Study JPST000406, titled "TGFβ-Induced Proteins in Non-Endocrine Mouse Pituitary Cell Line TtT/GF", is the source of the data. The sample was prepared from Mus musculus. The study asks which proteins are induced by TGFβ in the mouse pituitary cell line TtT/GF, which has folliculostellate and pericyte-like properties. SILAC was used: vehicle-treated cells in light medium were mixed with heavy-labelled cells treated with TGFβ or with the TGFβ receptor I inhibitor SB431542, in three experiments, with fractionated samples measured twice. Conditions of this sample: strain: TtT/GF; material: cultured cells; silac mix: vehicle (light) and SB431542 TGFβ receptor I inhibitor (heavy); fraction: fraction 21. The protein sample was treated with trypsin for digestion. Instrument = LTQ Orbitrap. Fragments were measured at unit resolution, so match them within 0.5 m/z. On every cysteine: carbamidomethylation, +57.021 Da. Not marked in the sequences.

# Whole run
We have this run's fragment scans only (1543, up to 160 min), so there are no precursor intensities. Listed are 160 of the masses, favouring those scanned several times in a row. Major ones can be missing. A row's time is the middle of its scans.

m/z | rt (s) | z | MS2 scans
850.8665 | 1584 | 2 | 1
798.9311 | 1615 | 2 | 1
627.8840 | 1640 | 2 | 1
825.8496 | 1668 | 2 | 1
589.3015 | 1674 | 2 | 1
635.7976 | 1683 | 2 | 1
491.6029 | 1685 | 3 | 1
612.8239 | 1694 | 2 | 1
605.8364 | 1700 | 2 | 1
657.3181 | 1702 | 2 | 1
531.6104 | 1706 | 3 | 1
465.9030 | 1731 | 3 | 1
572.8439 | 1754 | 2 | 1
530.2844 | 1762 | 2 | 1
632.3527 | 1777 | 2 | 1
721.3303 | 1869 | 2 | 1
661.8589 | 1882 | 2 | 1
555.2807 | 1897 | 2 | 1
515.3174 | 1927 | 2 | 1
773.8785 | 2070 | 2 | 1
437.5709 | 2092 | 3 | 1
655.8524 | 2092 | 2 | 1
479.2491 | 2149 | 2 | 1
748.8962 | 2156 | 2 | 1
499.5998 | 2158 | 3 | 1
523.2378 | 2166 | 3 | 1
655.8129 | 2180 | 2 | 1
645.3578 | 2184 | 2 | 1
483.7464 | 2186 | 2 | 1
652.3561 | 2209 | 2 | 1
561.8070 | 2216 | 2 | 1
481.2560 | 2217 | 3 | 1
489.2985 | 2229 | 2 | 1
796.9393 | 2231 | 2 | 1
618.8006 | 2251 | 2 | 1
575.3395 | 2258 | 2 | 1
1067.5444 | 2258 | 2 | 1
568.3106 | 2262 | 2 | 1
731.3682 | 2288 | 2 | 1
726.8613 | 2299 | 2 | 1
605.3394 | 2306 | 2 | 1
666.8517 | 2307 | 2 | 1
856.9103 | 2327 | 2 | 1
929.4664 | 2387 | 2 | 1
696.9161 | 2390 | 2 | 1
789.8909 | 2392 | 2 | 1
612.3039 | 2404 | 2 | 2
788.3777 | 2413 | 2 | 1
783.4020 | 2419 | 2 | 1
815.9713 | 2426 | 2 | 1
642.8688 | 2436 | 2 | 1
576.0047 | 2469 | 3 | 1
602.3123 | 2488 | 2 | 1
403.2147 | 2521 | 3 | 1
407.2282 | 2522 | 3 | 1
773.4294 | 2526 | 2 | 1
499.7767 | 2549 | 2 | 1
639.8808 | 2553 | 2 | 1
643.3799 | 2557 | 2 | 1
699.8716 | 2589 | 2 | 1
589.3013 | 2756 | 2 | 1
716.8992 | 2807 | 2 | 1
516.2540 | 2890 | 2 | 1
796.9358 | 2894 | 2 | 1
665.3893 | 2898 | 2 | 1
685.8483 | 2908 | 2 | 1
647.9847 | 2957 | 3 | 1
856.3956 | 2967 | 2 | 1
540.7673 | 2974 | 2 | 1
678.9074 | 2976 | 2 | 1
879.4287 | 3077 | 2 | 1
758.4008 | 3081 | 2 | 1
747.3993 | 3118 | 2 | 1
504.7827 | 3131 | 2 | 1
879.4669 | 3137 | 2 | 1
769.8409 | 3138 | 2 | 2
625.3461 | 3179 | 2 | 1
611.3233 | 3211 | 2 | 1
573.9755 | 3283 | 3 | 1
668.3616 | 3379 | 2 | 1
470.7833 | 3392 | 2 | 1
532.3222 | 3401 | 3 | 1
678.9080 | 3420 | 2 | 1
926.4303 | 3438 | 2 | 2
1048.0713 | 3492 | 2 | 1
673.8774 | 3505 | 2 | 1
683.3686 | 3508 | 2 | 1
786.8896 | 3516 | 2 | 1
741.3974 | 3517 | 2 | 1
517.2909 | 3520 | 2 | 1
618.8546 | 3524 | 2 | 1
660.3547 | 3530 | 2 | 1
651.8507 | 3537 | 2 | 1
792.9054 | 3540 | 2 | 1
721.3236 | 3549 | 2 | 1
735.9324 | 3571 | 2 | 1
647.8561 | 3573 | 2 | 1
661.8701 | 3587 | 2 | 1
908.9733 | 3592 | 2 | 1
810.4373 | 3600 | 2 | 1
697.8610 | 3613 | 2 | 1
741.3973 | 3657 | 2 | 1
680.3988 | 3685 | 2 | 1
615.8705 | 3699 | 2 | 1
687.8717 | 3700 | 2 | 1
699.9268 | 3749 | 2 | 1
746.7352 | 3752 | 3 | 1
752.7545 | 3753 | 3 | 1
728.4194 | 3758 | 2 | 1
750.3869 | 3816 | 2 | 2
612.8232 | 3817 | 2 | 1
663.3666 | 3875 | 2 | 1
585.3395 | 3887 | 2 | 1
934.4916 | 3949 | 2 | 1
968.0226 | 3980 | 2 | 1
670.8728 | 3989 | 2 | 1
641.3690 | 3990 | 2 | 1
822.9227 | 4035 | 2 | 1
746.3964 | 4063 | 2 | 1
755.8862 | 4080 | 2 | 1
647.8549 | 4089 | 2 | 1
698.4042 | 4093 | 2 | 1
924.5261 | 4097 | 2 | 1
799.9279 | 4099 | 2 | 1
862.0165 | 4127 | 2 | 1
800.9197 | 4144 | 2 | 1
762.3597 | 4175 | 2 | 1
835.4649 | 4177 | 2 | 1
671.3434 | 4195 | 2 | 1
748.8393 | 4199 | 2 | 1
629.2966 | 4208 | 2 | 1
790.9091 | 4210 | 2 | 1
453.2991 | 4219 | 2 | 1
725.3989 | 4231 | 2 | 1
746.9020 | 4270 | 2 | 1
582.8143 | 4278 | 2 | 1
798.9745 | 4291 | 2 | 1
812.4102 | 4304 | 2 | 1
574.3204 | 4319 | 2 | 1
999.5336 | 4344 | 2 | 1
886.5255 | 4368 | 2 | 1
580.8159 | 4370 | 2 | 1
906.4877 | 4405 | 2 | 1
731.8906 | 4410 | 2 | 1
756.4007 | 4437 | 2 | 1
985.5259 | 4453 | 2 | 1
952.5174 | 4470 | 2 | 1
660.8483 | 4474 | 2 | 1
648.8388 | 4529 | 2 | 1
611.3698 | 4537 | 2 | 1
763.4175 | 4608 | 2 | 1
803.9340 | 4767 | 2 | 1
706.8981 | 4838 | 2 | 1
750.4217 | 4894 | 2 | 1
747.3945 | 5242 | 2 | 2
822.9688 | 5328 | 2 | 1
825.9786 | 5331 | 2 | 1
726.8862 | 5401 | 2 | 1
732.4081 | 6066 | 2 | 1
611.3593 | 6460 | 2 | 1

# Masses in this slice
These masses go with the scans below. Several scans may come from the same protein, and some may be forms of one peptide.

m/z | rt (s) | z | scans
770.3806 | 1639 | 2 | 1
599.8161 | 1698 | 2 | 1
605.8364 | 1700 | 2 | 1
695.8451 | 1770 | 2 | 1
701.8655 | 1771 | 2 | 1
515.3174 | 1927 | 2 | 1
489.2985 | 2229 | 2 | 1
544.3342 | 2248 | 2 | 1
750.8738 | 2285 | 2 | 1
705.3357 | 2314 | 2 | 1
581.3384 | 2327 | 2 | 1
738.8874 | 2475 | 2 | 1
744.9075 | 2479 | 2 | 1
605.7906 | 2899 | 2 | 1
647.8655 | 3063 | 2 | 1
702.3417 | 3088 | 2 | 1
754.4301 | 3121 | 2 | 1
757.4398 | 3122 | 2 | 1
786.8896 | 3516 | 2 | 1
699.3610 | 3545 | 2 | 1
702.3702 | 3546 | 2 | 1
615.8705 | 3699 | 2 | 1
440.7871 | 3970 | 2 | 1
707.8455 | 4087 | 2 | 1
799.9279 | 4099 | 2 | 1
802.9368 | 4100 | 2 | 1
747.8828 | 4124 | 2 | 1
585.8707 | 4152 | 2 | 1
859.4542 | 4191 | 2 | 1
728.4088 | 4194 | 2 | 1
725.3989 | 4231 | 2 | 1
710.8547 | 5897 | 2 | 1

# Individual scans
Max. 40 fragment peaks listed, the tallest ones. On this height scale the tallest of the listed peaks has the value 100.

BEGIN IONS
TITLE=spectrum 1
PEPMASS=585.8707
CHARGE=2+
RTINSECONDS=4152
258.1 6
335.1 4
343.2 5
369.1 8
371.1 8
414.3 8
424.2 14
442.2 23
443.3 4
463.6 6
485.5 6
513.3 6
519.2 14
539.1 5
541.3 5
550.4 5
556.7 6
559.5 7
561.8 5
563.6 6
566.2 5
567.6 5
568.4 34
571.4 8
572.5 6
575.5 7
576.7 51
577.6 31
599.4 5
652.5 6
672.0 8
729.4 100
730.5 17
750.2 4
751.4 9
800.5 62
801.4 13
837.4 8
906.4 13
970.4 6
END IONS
Candidate: SLGIAPLPLQR(+6) - secure, 99%
Source protein: Microtubule-associated protein 1S (Map1s, Q8C052)
Interpreted peaks:
- y6, 729.4
- y7, 800.5
- precursor-18(2+), 576.7
- b5, 442.2
- y6 iso1, 730.5
- y4, 519.2
- b5-18, 424.2
- y7 iso1, 801.4
- b4, 371.1
- b3, 258.1
- y9, 970.4
- a4, 343.2
- b5 iso1, 443.3

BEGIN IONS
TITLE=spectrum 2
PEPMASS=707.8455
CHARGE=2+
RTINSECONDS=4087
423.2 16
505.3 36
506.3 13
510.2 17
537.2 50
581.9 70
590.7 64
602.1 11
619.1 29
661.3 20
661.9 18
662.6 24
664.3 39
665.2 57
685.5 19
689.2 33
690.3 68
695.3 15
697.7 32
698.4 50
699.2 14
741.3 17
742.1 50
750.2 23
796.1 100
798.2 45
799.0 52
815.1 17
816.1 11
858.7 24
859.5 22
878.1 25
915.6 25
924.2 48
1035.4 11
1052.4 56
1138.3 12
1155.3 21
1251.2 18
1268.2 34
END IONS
Candidate: SFQQQMQNYLK - secure, 99%
Source protein: CD63 antigen (Cd63, P41731)
Interpreted peaks:
- y6, 796.1
- y9(2+), 590.7
- y5, 665.2
- y8, 1052.4
- y4, 537.2
- precursor-18(2+), 698.4
- y7, 924.2
- y10(2+), 664.3
- b10, 1268.2
- b5, 619.1
- b7, 878.1
- b6, 750.2
- b9, 1155.3
- b10-17, 1251.2
- y3, 423.2
- b9-17, 1138.3
- b5-17, 602.1
- y8-17, 1035.4

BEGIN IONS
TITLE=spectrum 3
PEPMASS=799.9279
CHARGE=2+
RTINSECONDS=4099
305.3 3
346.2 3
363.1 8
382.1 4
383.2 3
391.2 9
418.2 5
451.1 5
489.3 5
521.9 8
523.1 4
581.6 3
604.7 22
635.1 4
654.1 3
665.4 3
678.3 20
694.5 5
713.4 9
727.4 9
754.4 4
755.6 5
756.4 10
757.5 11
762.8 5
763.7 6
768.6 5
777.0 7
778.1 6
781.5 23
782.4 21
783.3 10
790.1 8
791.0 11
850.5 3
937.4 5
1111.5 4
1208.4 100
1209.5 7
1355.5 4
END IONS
Candidate: TAAFPSSSGVLYTVAK - secure, 99%
Source protein: Nesprin-1 (Syne1, Q6ZWR6)
Interpreted peaks:
- y12, 1208.4
- y12(2+), 604.7
- y13(2+), 678.3
- precursor-18(2+), 791.0
- b4, 391.2
- a4, 363.1
- y12 iso1, 1209.5
- y9, 937.4
- y6, 694.5
- y4, 418.2
- y11, 1111.5
- y13, 1355.5
- y8, 850.5

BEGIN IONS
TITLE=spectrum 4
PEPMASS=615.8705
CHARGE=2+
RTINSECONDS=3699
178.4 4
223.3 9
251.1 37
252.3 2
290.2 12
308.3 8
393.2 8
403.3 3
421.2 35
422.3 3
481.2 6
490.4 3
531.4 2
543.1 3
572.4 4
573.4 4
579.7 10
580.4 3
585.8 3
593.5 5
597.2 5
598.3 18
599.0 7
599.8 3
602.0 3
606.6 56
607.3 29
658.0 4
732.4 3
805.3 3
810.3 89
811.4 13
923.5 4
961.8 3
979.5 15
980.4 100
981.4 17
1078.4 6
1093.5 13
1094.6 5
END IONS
Candidate: HLGLPVFNTVK(+6) - secure, 99%
Source protein: Succinate--CoA ligase [ADP/GDP-forming] subunit alpha, mitochondrial (Suclg1, Q9WUM5)
Interpreted peaks:
- y9, 980.4
- y7, 810.3
- precursor-18(2+), 606.6
- b2, 251.1
- b4, 421.2
- y9 iso1, 981.4
- b9, 979.5
- y10, 1093.5
- y7 iso1, 811.4
- b3-18, 290.2
- a2, 223.3
- b3, 308.3
- a4, 393.2
- b10, 1078.4
- y10 iso1, 1094.6
- y5-17, 597.2
- y8, 923.5
- b4 iso1, 422.3
- b4-18, 403.3

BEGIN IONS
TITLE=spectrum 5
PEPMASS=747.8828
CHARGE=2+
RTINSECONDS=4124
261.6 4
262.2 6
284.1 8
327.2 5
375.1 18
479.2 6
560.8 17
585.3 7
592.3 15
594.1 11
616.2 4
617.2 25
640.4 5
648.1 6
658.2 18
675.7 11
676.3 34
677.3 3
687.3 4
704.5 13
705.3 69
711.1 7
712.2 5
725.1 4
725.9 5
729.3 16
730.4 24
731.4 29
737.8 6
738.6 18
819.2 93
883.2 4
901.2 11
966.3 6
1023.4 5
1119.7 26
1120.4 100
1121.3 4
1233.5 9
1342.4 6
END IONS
Candidate: TCLPGFPGAPCAIK(+6) - secure, 99%
Source protein: Host cell factor 1 (Hcfc1, Q61191)
Interpreted peaks:
- y11, 1120.4
- y8, 819.2
- b6, 676.3
- y12(2+), 617.2
- b6-18, 658.2
- b3, 375.1
- precursor-18(2+), 738.6
- y11(2+), 560.8
- y5, 594.1
- b9, 901.2
- y12, 1233.5
- b13, 1342.4
- y4-18, 479.2
- y9, 966.3
- y10, 1023.4
- y11 iso1, 1121.3
- b9-18, 883.2
- b6 iso1, 677.3

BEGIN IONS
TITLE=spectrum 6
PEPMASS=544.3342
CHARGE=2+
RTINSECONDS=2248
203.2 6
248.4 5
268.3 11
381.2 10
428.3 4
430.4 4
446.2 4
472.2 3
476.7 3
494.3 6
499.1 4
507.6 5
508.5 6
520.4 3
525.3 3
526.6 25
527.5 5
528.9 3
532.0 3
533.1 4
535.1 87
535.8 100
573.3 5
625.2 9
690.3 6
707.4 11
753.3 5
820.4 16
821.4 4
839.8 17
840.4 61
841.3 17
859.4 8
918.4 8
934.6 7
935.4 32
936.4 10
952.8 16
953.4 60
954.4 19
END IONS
Candidate: K(+6)LSQMILDK(+6) - secure, 99%
Source protein: 26S proteasome non-ATPase regulatory subunit 11 (Psmd11, Q8BG32)
Interpreted peaks:
- precursor-18(2+), 535.1
- y7, 840.4
- y8, 953.4
- b8, 935.4
- y8 iso1, 954.4
- y7 iso1, 841.3
- b7, 820.4
- b6, 707.4
- y2, 268.3
- y3, 381.2
- b8 iso1, 936.4
- y5, 625.2
- b8-17, 918.4
- b6-17, 690.3
- y4, 494.3
- b2, 248.4
- y6, 753.3
- b4-17, 446.2
- b7 iso1, 821.4

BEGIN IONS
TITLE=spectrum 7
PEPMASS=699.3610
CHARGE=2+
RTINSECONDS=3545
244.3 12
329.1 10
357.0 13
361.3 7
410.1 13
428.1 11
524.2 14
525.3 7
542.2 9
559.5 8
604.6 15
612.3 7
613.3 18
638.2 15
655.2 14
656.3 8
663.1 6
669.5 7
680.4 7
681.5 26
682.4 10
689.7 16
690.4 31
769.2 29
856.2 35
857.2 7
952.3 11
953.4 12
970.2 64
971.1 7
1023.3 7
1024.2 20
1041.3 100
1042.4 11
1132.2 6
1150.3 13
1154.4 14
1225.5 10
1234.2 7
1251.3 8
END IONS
Candidate: TAAIANSMNYLTK - secure, 99%
Source protein: UDP-glucose:glycoprotein glucosyltransferase 1 (Uggt1, Q6P5E4)
Interpreted peaks:
- y9, 1041.3
- y8, 970.2
- y7, 856.2
- precursor-18(2+), 690.4
- y6, 769.2
- y9-17, 1024.2
- y11(2+), 613.3
- y5, 638.2
- y4, 524.2
- y10, 1154.4
- b4, 357.0
- b11, 1150.3
- b5-18, 410.1
- y8-17, 953.4
- y9 iso1, 1042.4
- b5, 428.1
- y8-18, 952.3
- y11, 1225.5
- a4, 329.1
- b6, 542.2
- b12, 1251.3
- y8 iso1, 971.1
- b7-17, 612.3
- y9-18, 1023.3
- y3, 361.3
- b11-18, 1132.2

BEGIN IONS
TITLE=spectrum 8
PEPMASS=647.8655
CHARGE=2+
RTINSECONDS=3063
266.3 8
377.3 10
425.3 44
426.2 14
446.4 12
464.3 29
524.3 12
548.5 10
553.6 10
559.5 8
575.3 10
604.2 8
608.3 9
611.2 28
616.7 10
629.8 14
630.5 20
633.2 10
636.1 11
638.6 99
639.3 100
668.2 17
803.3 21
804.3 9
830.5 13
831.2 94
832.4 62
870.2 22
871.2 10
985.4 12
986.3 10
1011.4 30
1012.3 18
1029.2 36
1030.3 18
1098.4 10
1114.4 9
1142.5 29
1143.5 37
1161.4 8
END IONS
Candidate: R(+6)FDVSGYPTLK(+6) - secure, 99%
Source protein: Protein disulfide-isomerase A4 (Pdia4, P08003)
Interpreted peaks:
- precursor-18(2+), 638.6
- b7, 831.2
- b7 iso1, 832.4
- b3, 425.3
- b9, 1029.2
- b9-18, 1011.4
- b10, 1142.5
- y4, 464.3
- b5, 611.2
- y8, 870.2
- a7, 803.3
- b9 iso1, 1030.3
- b6, 668.2
- b3 iso1, 426.2
- b4, 524.3
- y9, 985.4
- y7-18(2+), 377.3
- y8 iso1, 871.2
- y2, 266.3

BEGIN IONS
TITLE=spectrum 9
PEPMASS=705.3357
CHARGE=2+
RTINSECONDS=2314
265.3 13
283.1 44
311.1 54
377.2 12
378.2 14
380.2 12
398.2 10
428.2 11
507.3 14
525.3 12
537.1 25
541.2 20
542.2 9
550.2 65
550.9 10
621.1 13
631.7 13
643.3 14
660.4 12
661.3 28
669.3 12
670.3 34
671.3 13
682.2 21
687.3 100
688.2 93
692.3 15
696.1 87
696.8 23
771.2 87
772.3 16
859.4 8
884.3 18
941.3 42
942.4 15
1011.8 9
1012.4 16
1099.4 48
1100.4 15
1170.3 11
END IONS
Candidate: FYSAGLAYCHSK(+6) - secure, 99%
Source protein: Retinol dehydrogenase 11 (Rdh11, Q9QYF1)
Interpreted peaks:
- y6, 771.2
- precursor-18(2+), 696.1
- y10(2+), 550.2
- b2, 311.1
- y10, 1099.4
- a2, 283.1
- y8, 941.3
- y4, 537.1
- y7, 884.3
- y9, 1012.4
- y6 iso1, 772.3
- y8 iso1, 942.4
- b7-18, 692.3
- y10 iso1, 1100.4
- b6-18, 621.1
- y11(2+), 631.7
- y3, 377.2
- b10, 1170.3
- b3, 398.2

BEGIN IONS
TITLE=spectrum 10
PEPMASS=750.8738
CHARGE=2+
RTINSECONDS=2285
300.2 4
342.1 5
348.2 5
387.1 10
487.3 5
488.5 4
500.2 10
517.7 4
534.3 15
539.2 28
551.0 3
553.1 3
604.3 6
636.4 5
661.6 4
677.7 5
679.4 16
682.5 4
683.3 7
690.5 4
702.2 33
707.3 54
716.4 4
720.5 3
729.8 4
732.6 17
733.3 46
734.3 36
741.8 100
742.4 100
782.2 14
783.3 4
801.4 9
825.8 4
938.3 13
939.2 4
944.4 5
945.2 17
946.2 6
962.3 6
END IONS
Candidate: QTLGYHVYPTCR(+6) - secure, 99%
Source protein: Nardilysin (Nrdc, Q8BHG1)
Interpreted peaks:
- precursor-18(2+), 741.8
- y5, 702.2
- y4, 539.2
- y7, 938.3
- y6, 801.4
- b6-17, 683.3
- b8, 962.3
- b8-18, 944.4
- y10(2+), 636.4
- y7 iso1, 939.2

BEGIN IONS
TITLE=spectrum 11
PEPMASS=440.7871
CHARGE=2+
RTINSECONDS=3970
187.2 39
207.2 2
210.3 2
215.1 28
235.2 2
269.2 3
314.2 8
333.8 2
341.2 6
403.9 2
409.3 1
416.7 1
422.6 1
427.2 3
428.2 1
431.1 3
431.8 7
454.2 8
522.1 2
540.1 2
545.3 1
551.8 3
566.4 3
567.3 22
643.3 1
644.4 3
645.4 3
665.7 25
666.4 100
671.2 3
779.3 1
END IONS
Candidate: TLVLLMGK(+6) - secure, 99%
Source protein: Profilin-1 (Pfn1, P62962)
Interpreted peaks:
- y6, 666.4
- a2, 187.2
- b2, 215.1
- y5, 567.3
- b3, 314.2
- y4, 454.2
- precursor-18(2+), 431.8
- y3, 341.2
- b6, 671.2
- b4, 427.2
- b4 iso1, 428.2

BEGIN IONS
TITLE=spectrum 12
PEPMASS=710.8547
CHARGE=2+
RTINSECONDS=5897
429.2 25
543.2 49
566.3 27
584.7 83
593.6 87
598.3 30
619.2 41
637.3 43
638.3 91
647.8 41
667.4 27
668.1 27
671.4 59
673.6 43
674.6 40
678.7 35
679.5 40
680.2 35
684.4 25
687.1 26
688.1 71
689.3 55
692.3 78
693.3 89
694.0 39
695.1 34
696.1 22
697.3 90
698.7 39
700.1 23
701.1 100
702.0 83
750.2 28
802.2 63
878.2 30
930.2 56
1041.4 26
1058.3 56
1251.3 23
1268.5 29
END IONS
Relative to scan 2, this peptide measures about 6.02 Da heavier. The peaks in common include scan 2's b5, b6, b7 and b10. Shifted by that mass: scan 2's y3 to 429.2, y4 to 543.2, y5 to 671.4, y6 to 802.2, y7 to 930.2.
Candidate: SFQQQMQNYLK(+6) - secure, 99%
Source protein: CD63 antigen (Cd63, P41731)
Interpreted peaks:
- y6, 802.2
- y5, 671.4
- y7, 930.2
- y8, 1058.3
- y4, 543.2
- b5, 619.2
- b7, 878.2
- b10, 1268.5
- b6, 750.2
- y10(2+), 667.4
- y8-17, 1041.4
- y3, 429.2
- b10-17, 1251.3

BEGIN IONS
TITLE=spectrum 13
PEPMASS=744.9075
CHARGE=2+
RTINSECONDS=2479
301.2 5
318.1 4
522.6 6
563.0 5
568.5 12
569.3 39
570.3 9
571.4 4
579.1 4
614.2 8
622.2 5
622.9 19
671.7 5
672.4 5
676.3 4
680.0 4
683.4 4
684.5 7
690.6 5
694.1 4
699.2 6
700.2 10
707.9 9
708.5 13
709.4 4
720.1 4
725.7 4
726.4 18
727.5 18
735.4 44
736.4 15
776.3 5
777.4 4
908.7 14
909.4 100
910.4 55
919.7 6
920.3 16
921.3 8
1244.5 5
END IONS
Candidate: MLSNK(+6)PQDFQIR(+6) - secure, 99%
Source protein: Myoferlin (Myof, Q69ZN7)
Interpreted peaks:
- y7, 909.4
- y7 iso1, 910.4
- y4, 569.3
- y10(2+), 622.9
- b8, 920.3
- y4 iso1, 570.3
- b8 iso1, 921.3
- y5, 684.5
- y10, 1244.5

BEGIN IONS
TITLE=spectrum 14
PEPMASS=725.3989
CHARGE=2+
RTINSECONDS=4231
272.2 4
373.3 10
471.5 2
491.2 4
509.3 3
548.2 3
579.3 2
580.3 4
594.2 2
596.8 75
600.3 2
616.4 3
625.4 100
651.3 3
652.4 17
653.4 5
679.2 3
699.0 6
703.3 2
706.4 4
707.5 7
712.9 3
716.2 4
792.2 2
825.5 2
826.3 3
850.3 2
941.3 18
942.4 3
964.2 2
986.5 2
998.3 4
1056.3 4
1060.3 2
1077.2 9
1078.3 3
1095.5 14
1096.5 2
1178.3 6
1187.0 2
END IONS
Candidate: SLGPPGPPFNITPR - secure, 99%
Source protein: Myoferlin (Myof, Q69ZN7)
Interpreted peaks:
- y12(2+), 625.4
- y11(2+), 596.8
- y8, 941.3
- y10, 1095.5
- y3, 373.3
- b11, 1077.2
- b12, 1178.3
- b6-18, 491.2
- y2, 272.2
- precursor-18(2+), 716.2
- y9, 998.3
- y10(2+), 548.2
- b6, 509.3
- y8 iso1, 942.4
- b11 iso1, 1078.3
- y7-18, 826.3
- b11-17, 1060.3
- y10 iso1, 1096.5
- b8, 703.3
- b9, 850.3
- y5, 600.3

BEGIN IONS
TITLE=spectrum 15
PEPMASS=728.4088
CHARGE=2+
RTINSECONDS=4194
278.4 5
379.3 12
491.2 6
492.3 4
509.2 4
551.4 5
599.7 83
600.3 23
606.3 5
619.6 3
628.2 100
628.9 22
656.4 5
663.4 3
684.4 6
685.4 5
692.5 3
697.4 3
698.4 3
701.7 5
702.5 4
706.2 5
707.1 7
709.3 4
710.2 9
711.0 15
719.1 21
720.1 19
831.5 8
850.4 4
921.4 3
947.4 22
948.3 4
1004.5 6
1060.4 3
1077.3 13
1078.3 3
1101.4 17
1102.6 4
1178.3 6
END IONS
Compared with scan 14, the neutral mass is about 6.02 Da heavier. The peaks in common include scan 14's b6 and b11. Moved by the same mass, divided by the ion's charge: that scan's y3 to 379.3, y8 to 947.4, y9 to 1004.5, y10 to 1101.4, y10(2+) to 551.4.
Candidate: SLGPPGPPFNITPR(+6) - secure, 99%
Source protein: Myoferlin (Myof, Q69ZN7)
Interpreted peaks:
- y12(2+), 628.2
- y11(2+), 599.7
- y8, 947.4
- precursor-18(2+), 719.1
- y10, 1101.4
- b11, 1077.3
- y3, 379.3
- y9, 1004.5
- b6-18, 491.2
- y10(2+), 551.4
- y8 iso1, 948.3
- b6, 509.2
- y10 iso1, 1102.6
- b11 iso1, 1078.3
- b11-17, 1060.4

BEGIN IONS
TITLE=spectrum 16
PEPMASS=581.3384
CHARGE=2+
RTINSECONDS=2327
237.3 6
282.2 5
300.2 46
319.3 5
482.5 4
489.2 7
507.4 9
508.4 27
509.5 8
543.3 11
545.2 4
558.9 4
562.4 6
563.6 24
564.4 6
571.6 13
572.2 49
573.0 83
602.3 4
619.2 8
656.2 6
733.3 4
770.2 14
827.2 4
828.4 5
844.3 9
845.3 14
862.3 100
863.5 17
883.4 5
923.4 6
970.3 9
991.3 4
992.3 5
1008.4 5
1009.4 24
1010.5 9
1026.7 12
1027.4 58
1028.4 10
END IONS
Candidate: K(+6)GSLNINEFK(+6) - secure, 99%
Source protein: Protein S100-A13 (S100a13, P97352)
Interpreted peaks:
- b8, 862.3
- precursor-17(2+), 573.0
- y9, 1027.4
- precursor-18(2+), 572.2
- y2, 300.2
- b9, 1009.4
- b8 iso1, 863.5
- y6, 770.2
- b8-17, 845.3
- y4, 543.3
- y9 iso1, 1028.4
- b9 iso1, 1010.5
- b8-18, 844.3
- y8, 970.3
- b6, 619.2
- b5-17, 489.2
- y5, 656.2
- b9-17, 992.3
- y7, 883.4
- b7, 733.3
- b6-17, 602.3
- b9-18, 991.3

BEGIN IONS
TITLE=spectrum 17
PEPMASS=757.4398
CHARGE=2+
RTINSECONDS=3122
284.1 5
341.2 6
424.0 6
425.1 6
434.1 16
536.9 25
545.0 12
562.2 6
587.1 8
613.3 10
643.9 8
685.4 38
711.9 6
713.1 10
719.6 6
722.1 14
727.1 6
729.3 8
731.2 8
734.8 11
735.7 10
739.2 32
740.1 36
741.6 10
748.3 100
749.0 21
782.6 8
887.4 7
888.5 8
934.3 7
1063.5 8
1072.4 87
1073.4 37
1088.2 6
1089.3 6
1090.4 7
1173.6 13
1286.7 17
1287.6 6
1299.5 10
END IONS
Candidate: QVLTPSGLGVQPSPK(+6) - probable, 85%
Source protein: Kelch domain-containing protein 4 (Klhdc4, Q921I2)
Interpreted peaks:
- precursor-18(2+), 748.3
- y11, 1072.4
- y11 iso1, 1073.4
- y11(2+), 536.9
- y13, 1286.7
- y4, 434.1
- y12, 1173.6
- b11-17, 1063.5
- y12(2+), 587.1
- y9, 888.5
- y13(2+), 643.9
- b10-18, 934.3
- b4-17, 425.1
- y5, 562.2
- b3, 341.2
- y13 iso1, 1287.6

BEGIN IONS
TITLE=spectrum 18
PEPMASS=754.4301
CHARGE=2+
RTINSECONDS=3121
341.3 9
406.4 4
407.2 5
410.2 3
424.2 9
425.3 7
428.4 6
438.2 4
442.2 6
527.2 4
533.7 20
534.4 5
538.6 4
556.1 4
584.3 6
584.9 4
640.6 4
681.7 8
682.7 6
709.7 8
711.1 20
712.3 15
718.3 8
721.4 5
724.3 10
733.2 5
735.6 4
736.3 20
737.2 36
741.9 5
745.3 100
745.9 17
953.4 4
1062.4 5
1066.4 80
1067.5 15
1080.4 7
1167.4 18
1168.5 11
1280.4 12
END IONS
Against scan 17, this peptide measures about 6.02 Da lighter. The peaks in common include that scan's b3. Shifted by that mass, divided by the ion's charge: that scan's y5 to 556.1, y11 to 1066.4, y11(2+) to 533.7, y12 to 1167.4, y12(2+) to 584.3.
Candidate: QVLTPSGLGVQPSPK - probable, 90%
Source protein: Kelch domain-containing protein 4 (Klhdc4, Q921I2)
Interpreted peaks:
- precursor-18(2+), 745.3
- y11, 1066.4
- y11(2+), 533.7
- y12, 1167.4
- y11 iso1, 1067.5
- y13, 1280.4
- y12 iso1, 1168.5
- b4-18, 424.2
- b3, 341.3
- b11, 1080.4
- y12(2+), 584.3
- b4, 442.2
- b11-18, 1062.4
- y5, 556.1
- y4-18, 410.2

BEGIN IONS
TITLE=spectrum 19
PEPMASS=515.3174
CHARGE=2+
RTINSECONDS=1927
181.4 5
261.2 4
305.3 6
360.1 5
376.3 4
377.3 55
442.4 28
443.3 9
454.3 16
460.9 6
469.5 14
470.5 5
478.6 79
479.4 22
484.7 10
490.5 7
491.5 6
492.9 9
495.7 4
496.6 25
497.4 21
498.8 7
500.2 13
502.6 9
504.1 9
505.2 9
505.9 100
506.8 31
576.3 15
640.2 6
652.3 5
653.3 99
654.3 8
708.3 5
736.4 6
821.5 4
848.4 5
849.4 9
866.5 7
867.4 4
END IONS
Candidate: R(+6)VDPVYIR(+6) - probable, 95%
Source protein: Acetyl-CoA carboxylase 1 (Acaca, Q5SWU9)
Interpreted peaks:
- precursor-18(2+), 505.9
- y5, 653.3
- b3, 377.3
- b7, 849.4
- y5 iso1, 654.3
- b6, 736.4
- b3-17, 360.1
- a6, 708.3
- a7, 821.5

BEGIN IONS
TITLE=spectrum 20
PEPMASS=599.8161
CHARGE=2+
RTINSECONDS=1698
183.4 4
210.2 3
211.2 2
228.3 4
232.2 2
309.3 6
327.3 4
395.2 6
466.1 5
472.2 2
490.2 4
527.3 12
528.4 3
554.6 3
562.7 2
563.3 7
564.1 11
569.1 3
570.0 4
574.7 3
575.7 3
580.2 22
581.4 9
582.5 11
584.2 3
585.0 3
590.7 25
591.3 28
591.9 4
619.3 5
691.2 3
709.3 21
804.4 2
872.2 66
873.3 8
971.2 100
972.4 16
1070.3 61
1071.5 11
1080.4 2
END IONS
Candidate: KVVYENAYGR - secure, 99%
Source protein: Thioredoxin reductase 1, cytoplasmic (Txnrd1, Q9JMH6)
Interpreted peaks:
- y8, 971.2
- y7, 872.2
- y9, 1070.3
- precursor-18(2+), 590.7
- y5, 580.2
- y6, 709.3
- y8 iso1, 972.4
- y9 iso1, 1071.5
- y7 iso1, 873.3
- b3-18, 309.3
- y3, 395.2
- b5, 619.3
- y4, 466.1
- b4, 490.2
- b3, 327.3
- y6-18, 691.2
- b2-18, 210.2
- b7, 804.4
- y2, 232.2
- b4-18, 472.2

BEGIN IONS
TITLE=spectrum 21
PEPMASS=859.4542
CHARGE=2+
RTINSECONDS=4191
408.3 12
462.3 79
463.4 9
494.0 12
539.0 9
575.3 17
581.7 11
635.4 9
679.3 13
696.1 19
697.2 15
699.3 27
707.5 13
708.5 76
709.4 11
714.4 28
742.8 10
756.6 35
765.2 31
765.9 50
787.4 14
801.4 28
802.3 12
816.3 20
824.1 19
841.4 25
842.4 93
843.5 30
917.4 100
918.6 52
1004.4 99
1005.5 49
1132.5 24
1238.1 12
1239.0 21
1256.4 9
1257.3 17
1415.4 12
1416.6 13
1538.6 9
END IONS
Candidate: TSNPWQSPSGTLPALR(+6) - probable, 90%
Source protein: Metaxin-1 (Mtx1, P47802)
Interpreted peaks:
- y9, 917.4
- y10, 1004.4
- y4, 462.3
- y13(2+), 708.5
- y9 iso1, 918.6
- y10 iso1, 1005.5
- y14-18(2+), 756.6
- y14(2+), 765.2
- b6, 714.4
- b7, 801.4
- y13-18(2+), 699.3
- y11, 1132.5
- b6-18, 696.1
- y5, 575.3
- b7 iso1, 802.3
- y4 iso1, 463.4
- b12, 1256.4

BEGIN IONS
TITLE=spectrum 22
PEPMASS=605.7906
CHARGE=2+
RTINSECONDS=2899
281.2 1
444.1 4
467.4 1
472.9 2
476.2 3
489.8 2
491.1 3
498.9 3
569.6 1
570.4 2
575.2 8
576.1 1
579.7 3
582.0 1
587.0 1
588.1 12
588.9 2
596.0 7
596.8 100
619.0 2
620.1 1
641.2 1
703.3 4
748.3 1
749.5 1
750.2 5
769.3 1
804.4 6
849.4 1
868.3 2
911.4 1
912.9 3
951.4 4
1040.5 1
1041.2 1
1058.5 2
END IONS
Candidate: QMFTQMYQK(+6) - secure, 99%
Source protein: Annexin A7 (Anxa7, Q07076)
Interpreted peaks:
- precursor-18(2+), 596.8
- y4, 575.2
- y6, 804.4
- b6-17, 750.2
- y7, 951.4
- y5, 703.3
- y3, 444.1
- y7(2+), 476.2
- b4-17, 491.1
- b8, 1058.5
- y4 iso1, 576.1

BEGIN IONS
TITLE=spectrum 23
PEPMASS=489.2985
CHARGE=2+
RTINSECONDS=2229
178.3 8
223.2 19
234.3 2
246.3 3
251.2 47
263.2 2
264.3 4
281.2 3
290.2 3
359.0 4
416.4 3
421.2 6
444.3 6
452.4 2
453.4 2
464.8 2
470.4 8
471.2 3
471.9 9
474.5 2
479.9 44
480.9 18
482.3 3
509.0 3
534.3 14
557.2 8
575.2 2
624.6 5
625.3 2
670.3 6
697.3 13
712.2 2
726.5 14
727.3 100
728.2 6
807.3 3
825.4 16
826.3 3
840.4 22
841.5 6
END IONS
Candidate: HLGLLYQK(+6) - secure, 99%
Source protein: Mesothelin (Msln, Q61468)
Interpreted peaks:
- y6, 727.3
- b2, 251.2
- precursor-18(2+), 479.9
- y7, 840.4
- b7, 825.4
- b5, 534.3
- b6, 697.3
- y4, 557.2
- y6 iso1, 728.2
- b4, 421.2
- y7 iso1, 841.5
- y5, 670.3
- b7 iso1, 826.3
- b3-18, 290.2
- b7-18, 807.3
- y2, 281.2
- y2-18, 263.2

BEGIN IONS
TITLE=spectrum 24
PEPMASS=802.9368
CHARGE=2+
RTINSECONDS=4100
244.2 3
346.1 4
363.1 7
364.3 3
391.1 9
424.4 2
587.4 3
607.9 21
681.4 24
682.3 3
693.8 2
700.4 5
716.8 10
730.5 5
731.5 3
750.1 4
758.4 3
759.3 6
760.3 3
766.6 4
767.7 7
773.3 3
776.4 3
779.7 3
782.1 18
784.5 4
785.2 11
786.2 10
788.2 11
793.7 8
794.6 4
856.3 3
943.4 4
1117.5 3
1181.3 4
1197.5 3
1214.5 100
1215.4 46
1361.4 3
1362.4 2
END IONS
Against scan 3, this peptide measures about 6.02 Da heavier. Recurring here: that scan's b4. Shifted by that mass: scan 3's y6 to 700.4, y8 to 856.3, y9 to 943.4, y11 to 1117.5, y12 to 1214.5.
Candidate: TAAFPSSSGVLYTVAK(+6) - secure, 99%
Source protein: Nesprin-1 (Syne1, Q6ZWR6)
Interpreted peaks:
- y12, 1214.5
- y12 iso1, 1215.4
- y13(2+), 681.4
- y12(2+), 607.9
- b9-18, 788.2
- y14(2+), 716.8
- b4, 391.1
- precursor-18(2+), 793.7
- a4, 363.1
- y6, 700.4
- b12, 1181.3
- y9, 943.4
- y11, 1117.5
- b3, 244.2
- y13, 1361.4
- y5, 587.4
- y12-17, 1197.5
- y8, 856.3
- y13 iso1, 1362.4

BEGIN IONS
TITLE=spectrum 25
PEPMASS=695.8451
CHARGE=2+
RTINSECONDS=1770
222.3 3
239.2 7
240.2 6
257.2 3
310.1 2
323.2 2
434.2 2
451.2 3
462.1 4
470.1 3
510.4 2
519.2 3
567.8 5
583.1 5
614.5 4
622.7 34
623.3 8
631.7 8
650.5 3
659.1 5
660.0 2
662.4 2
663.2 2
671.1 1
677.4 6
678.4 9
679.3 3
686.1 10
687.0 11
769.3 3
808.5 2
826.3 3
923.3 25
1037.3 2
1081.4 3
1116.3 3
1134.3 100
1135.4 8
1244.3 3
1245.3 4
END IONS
Candidate: KQPNPGGELCYK - secure, 99%
Source protein: Tubulin--tyrosine ligase-like protein 12 (Ttll12, Q3UDE2)
Interpreted peaks:
- y10, 1134.3
- b11(2+) or y11-18(2+), 622.7
- y8, 923.3
- precursor-18(2+), 687.0
- y10 iso1, 1135.4
- y11(2+), 631.7
- b2-18, 239.2
- y10(2+), 567.8
- y4, 583.1
- y11-17, 1245.3
- y8(2+), 462.1
- b10, 1081.4
- y7, 826.3
- y10-18, 1116.3
- y3, 470.1
- b2, 257.2
- b4-17, 451.2
- y9(2+), 519.2
- y6, 769.3
- y9, 1037.3
- y2, 310.1

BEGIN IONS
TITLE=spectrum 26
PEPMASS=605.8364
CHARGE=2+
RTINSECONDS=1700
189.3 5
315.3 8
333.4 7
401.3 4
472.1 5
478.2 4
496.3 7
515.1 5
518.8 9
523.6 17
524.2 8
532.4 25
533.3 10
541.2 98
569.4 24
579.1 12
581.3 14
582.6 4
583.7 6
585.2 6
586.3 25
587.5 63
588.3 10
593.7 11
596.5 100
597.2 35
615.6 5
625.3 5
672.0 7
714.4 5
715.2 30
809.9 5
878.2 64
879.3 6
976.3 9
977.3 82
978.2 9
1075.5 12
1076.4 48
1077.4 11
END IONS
Candidate: K(+6)VVYENAYGR(+6) - secure, 99%
Source protein: Thioredoxin reductase 1, cytoplasmic (Txnrd1, Q9JMH6)
Interpreted peaks:
- precursor-18(2+), 596.5
- y8, 977.3
- y7, 878.2
- y9, 1076.4
- y6, 715.2
- y5, 586.3
- y9 iso1, 1077.4
- y8 iso1, 978.2
- b3-18, 315.3
- b4, 496.3
- b3, 333.4
- y7 iso1, 879.3
- b5, 625.3
- y4, 472.1
- y3, 401.3
- b4-18, 478.2

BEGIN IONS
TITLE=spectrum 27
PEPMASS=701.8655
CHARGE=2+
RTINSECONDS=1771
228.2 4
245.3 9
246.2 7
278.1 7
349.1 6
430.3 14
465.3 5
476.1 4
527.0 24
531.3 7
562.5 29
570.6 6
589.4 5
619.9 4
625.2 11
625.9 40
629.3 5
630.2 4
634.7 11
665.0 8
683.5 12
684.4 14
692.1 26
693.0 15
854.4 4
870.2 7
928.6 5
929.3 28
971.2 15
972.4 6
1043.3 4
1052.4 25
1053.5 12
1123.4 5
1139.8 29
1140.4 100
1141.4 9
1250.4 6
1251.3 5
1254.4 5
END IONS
Candidate: K(+6)QPNPGGELCYK(+6) - secure, 99%
Source protein: Tubulin--tyrosine ligase-like protein 12 (Ttll12, Q3UDE2)
Interpreted peaks:
- y10, 1140.4
- b11(2+) or y11-18(2+), 625.9
- y8, 929.3
- y11(2+), 634.7
- y10 iso1, 1141.4
- b2-18, 245.3
- y10(2+), 570.6
- y10-17, 1123.4
- y8(2+), 465.3
- y4, 589.4
- y9, 1043.3
- y3, 476.1

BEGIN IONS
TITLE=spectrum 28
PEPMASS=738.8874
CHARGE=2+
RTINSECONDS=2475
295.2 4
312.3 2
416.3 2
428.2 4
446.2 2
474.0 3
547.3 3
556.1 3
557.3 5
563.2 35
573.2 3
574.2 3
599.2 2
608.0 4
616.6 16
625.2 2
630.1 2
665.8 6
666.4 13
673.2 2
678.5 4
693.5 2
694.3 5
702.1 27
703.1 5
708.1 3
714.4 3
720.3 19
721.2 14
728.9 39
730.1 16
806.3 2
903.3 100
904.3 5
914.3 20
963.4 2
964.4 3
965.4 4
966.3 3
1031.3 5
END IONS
Candidate: MLSNKPQDFQIR - secure, 99%
Source protein: Myoferlin (Myof, Q69ZN7)
Interpreted peaks:
- y7, 903.3
- y4, 563.2
- b8, 914.3
- y10(2+), 616.6
- b5-17, 557.3
- y7 iso1, 904.3
- b4-18, 428.2
- b5, 574.2
- y9(2+), 573.2
- b5-18, 556.1
- y6, 806.3
- b4, 446.2
- y3, 416.3

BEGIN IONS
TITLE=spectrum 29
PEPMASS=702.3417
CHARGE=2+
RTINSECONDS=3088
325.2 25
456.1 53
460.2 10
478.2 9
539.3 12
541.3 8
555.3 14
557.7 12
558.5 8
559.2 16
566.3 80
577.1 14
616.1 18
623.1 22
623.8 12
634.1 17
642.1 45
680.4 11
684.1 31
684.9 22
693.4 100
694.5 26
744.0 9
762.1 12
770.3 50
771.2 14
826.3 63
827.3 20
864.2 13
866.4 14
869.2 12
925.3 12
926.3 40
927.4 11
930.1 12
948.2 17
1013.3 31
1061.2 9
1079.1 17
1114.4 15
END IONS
Candidate: SAMTSGVQSVMGSR(+6) - secure, 99%
Source protein: Perilipin-3 (Plin3, Q9DBG5)
Interpreted peaks:
- precursor-18(2+), 693.4
- y4, 456.1
- y7, 770.3
- y6, 642.1
- y9, 926.3
- y10, 1013.3
- y3, 325.2
- y12(2+), 623.1
- b7-18, 616.1
- b10, 948.2
- b7, 634.1
- y11, 1114.4
- y5, 555.3
- y7 iso1, 771.2
- b8, 762.1
- y8, 869.2
- y11(2+), 557.7
- y9 iso1, 927.4
- b5-18, 460.2
- b5, 478.2
- b11-18, 1061.2

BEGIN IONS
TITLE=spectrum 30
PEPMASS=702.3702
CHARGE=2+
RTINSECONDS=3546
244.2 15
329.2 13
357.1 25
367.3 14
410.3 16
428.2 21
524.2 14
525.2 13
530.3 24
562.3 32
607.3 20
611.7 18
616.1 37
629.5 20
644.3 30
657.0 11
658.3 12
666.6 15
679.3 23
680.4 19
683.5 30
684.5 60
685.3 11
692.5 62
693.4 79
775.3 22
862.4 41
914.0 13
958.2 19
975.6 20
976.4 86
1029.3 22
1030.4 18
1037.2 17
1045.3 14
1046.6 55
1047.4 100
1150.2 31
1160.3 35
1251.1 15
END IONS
Compared with scan 7, the neutral mass is about 6.02 Da heavier. The peaks in common include that scan's b4, b5 and b11. Moved by the same mass: that scan's y3 to 367.3, y4 to 530.3, y5 to 644.3, y6 to 775.3, y7 to 862.4.
Candidate: TAAIANSMNYLTK(+6) - secure, 99%
Source protein: UDP-glucose:glycoprotein glucosyltransferase 1 (Uggt1, Q6P5E4)
Interpreted peaks:
- y9, 1047.4
- y8, 976.4
- precursor-18(2+), 693.4
- y7, 862.4
- y11(2+), 616.1
- y10, 1160.3
- b11, 1150.2
- y5, 644.3
- b4, 357.1
- y4, 530.3
- y9-18, 1029.3
- y6, 775.3
- b5, 428.2
- y11-18(2+), 607.3
- b7, 629.5
- y9-18 iso1, 1030.4
- b10, 1037.2
- b5-18, 410.3
- b3, 244.2
- y3, 367.3
- b6-18 or y9(2+), 524.2
- a4, 329.2

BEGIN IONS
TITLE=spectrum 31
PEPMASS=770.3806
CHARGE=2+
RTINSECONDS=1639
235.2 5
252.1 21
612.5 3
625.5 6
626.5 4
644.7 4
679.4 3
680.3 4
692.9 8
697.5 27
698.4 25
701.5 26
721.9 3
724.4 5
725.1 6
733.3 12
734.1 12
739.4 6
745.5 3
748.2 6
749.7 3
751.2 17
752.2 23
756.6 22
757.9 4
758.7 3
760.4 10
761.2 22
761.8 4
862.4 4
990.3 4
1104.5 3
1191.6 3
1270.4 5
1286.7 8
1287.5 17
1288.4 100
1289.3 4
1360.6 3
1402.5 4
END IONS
Candidate: HNPSNQSYTLSGTK(+6) - secure, 99%
Source protein: Glutaryl-CoA dehydrogenase, mitochondrial (Gcdh, Q60759)
Interpreted peaks:
- y12, 1288.4
- precursor-18(2+), 761.2
- b2, 252.1
- y13-18(2+), 692.9
- b12, 1286.7
- b7-17, 748.2
- b2-17, 235.2
- y8, 862.4
- y12(2+), 644.7
- y13, 1402.5
- y12 iso1, 1289.3
- y9, 990.3
- y11, 1191.6
- y6, 612.5
- y10, 1104.5

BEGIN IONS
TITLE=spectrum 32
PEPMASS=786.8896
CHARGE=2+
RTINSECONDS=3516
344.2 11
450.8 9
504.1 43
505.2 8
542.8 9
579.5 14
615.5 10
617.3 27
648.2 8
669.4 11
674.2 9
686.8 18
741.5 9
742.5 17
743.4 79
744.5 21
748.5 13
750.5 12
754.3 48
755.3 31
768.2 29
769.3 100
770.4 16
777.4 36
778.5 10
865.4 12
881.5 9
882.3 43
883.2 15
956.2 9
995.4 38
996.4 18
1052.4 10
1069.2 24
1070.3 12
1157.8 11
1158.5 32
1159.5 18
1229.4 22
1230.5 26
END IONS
Candidate: SNAAAYLQHLCYR(+6) - secure, 99%
Source protein: Catenin delta-1 (Ctnnd1, P30999)
Interpreted peaks:
- y12(2+), 743.4
- y5, 754.3
- y6, 882.3
- y3, 504.1
- y7, 995.4
- precursor-18(2+), 777.4
- y8, 1158.5
- y4, 617.3
- b11 or y9, 1229.4
- y8 iso1, 1159.5
- y7 iso1, 996.4
- y6 iso1, 883.2
- y2 or b4, 344.2
- y9(2+) or b11(2+), 615.5
- b10-17, 1052.4
- b9, 956.2
- b7-17, 674.2
- y3 iso1, 505.2

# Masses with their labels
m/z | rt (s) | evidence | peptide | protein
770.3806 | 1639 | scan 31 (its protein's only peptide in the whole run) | HNPSNQSYTLSGTK(+6) | Gcdh (rests on one peptide)
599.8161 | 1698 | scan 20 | KVVYENAYGR | Txnrd1
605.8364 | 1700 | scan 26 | K(+6)VVYENAYGR(+6) | Txnrd1
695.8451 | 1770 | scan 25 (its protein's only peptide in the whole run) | KQPNPGGELCYK | Ttll12 (rests on one peptide)
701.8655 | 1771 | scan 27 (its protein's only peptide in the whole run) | K(+6)QPNPGGELCYK(+6) | Ttll12 (rests on one peptide)
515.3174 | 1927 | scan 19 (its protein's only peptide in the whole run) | R(+6)VDPVYIR(+6) | Acaca (rests on one peptide)
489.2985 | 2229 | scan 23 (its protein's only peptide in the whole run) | HLGLLYQK(+6) | Msln (rests on one peptide)
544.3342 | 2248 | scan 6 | K(+6)LSQMILDK(+6) | Psmd11
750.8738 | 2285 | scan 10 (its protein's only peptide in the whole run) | QTLGYHVYPTCR(+6) | Nrdc (rests on one peptide)
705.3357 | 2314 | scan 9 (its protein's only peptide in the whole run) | FYSAGLAYCHSK(+6) | Rdh11 (rests on one peptide)
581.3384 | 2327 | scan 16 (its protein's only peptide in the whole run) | K(+6)GSLNINEFK(+6) | S100a13 (rests on one peptide)
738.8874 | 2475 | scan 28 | MLSNKPQDFQIR | Myof
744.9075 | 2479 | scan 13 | MLSNK(+6)PQDFQIR(+6) | Myof
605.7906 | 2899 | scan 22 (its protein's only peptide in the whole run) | QMFTQMYQK(+6) | Anxa7 (rests on one peptide)
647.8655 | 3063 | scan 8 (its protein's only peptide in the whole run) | R(+6)FDVSGYPTLK(+6) | Pdia4 (rests on one peptide)
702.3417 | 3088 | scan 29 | SAMTSGVQSVMGSR(+6) | Plin3
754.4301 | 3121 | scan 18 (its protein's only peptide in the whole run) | QVLTPSGLGVQPSPK | Klhdc4 (rests on one peptide)
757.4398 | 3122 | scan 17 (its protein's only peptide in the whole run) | QVLTPSGLGVQPSPK(+6) | Klhdc4 (rests on one peptide)
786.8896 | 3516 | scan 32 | SNAAAYLQHLCYR(+6) | Ctnnd1
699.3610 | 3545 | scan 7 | TAAIANSMNYLTK | Uggt1
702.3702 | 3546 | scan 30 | TAAIANSMNYLTK(+6) | Uggt1
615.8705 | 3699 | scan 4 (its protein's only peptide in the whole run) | HLGLPVFNTVK(+6) | Suclg1 (rests on one peptide)
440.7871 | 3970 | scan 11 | TLVLLMGK(+6) | Pfn1
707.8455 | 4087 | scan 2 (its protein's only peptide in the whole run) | SFQQQMQNYLK | Cd63 (rests on one peptide)
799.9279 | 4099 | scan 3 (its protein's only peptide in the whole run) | TAAFPSSSGVLYTVAK | Syne1 (rests on one peptide)
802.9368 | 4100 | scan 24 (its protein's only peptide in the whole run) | TAAFPSSSGVLYTVAK(+6) | Syne1 (rests on one peptide)
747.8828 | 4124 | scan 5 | TCLPGFPGAPCAIK(+6) | Hcfc1
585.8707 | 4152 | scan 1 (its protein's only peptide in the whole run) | SLGIAPLPLQR(+6) | Map1s (rests on one peptide)
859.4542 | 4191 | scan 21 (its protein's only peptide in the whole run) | TSNPWQSPSGTLPALR(+6) | Mtx1 (rests on one peptide)
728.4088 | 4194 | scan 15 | SLGPPGPPFNITPR(+6) | Myof
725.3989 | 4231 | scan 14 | SLGPPGPPFNITPR | Myof
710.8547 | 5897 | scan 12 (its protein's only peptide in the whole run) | SFQQQMQNYLK(+6) | Cd63 (rests on one peptide)

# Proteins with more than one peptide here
- Scans 13, 14, 15 and 28: 2 peptides of Myoferlin (Myof, Q69ZN7). These scans cover residues 191-202 and 1757-1770 of its 2048 residues.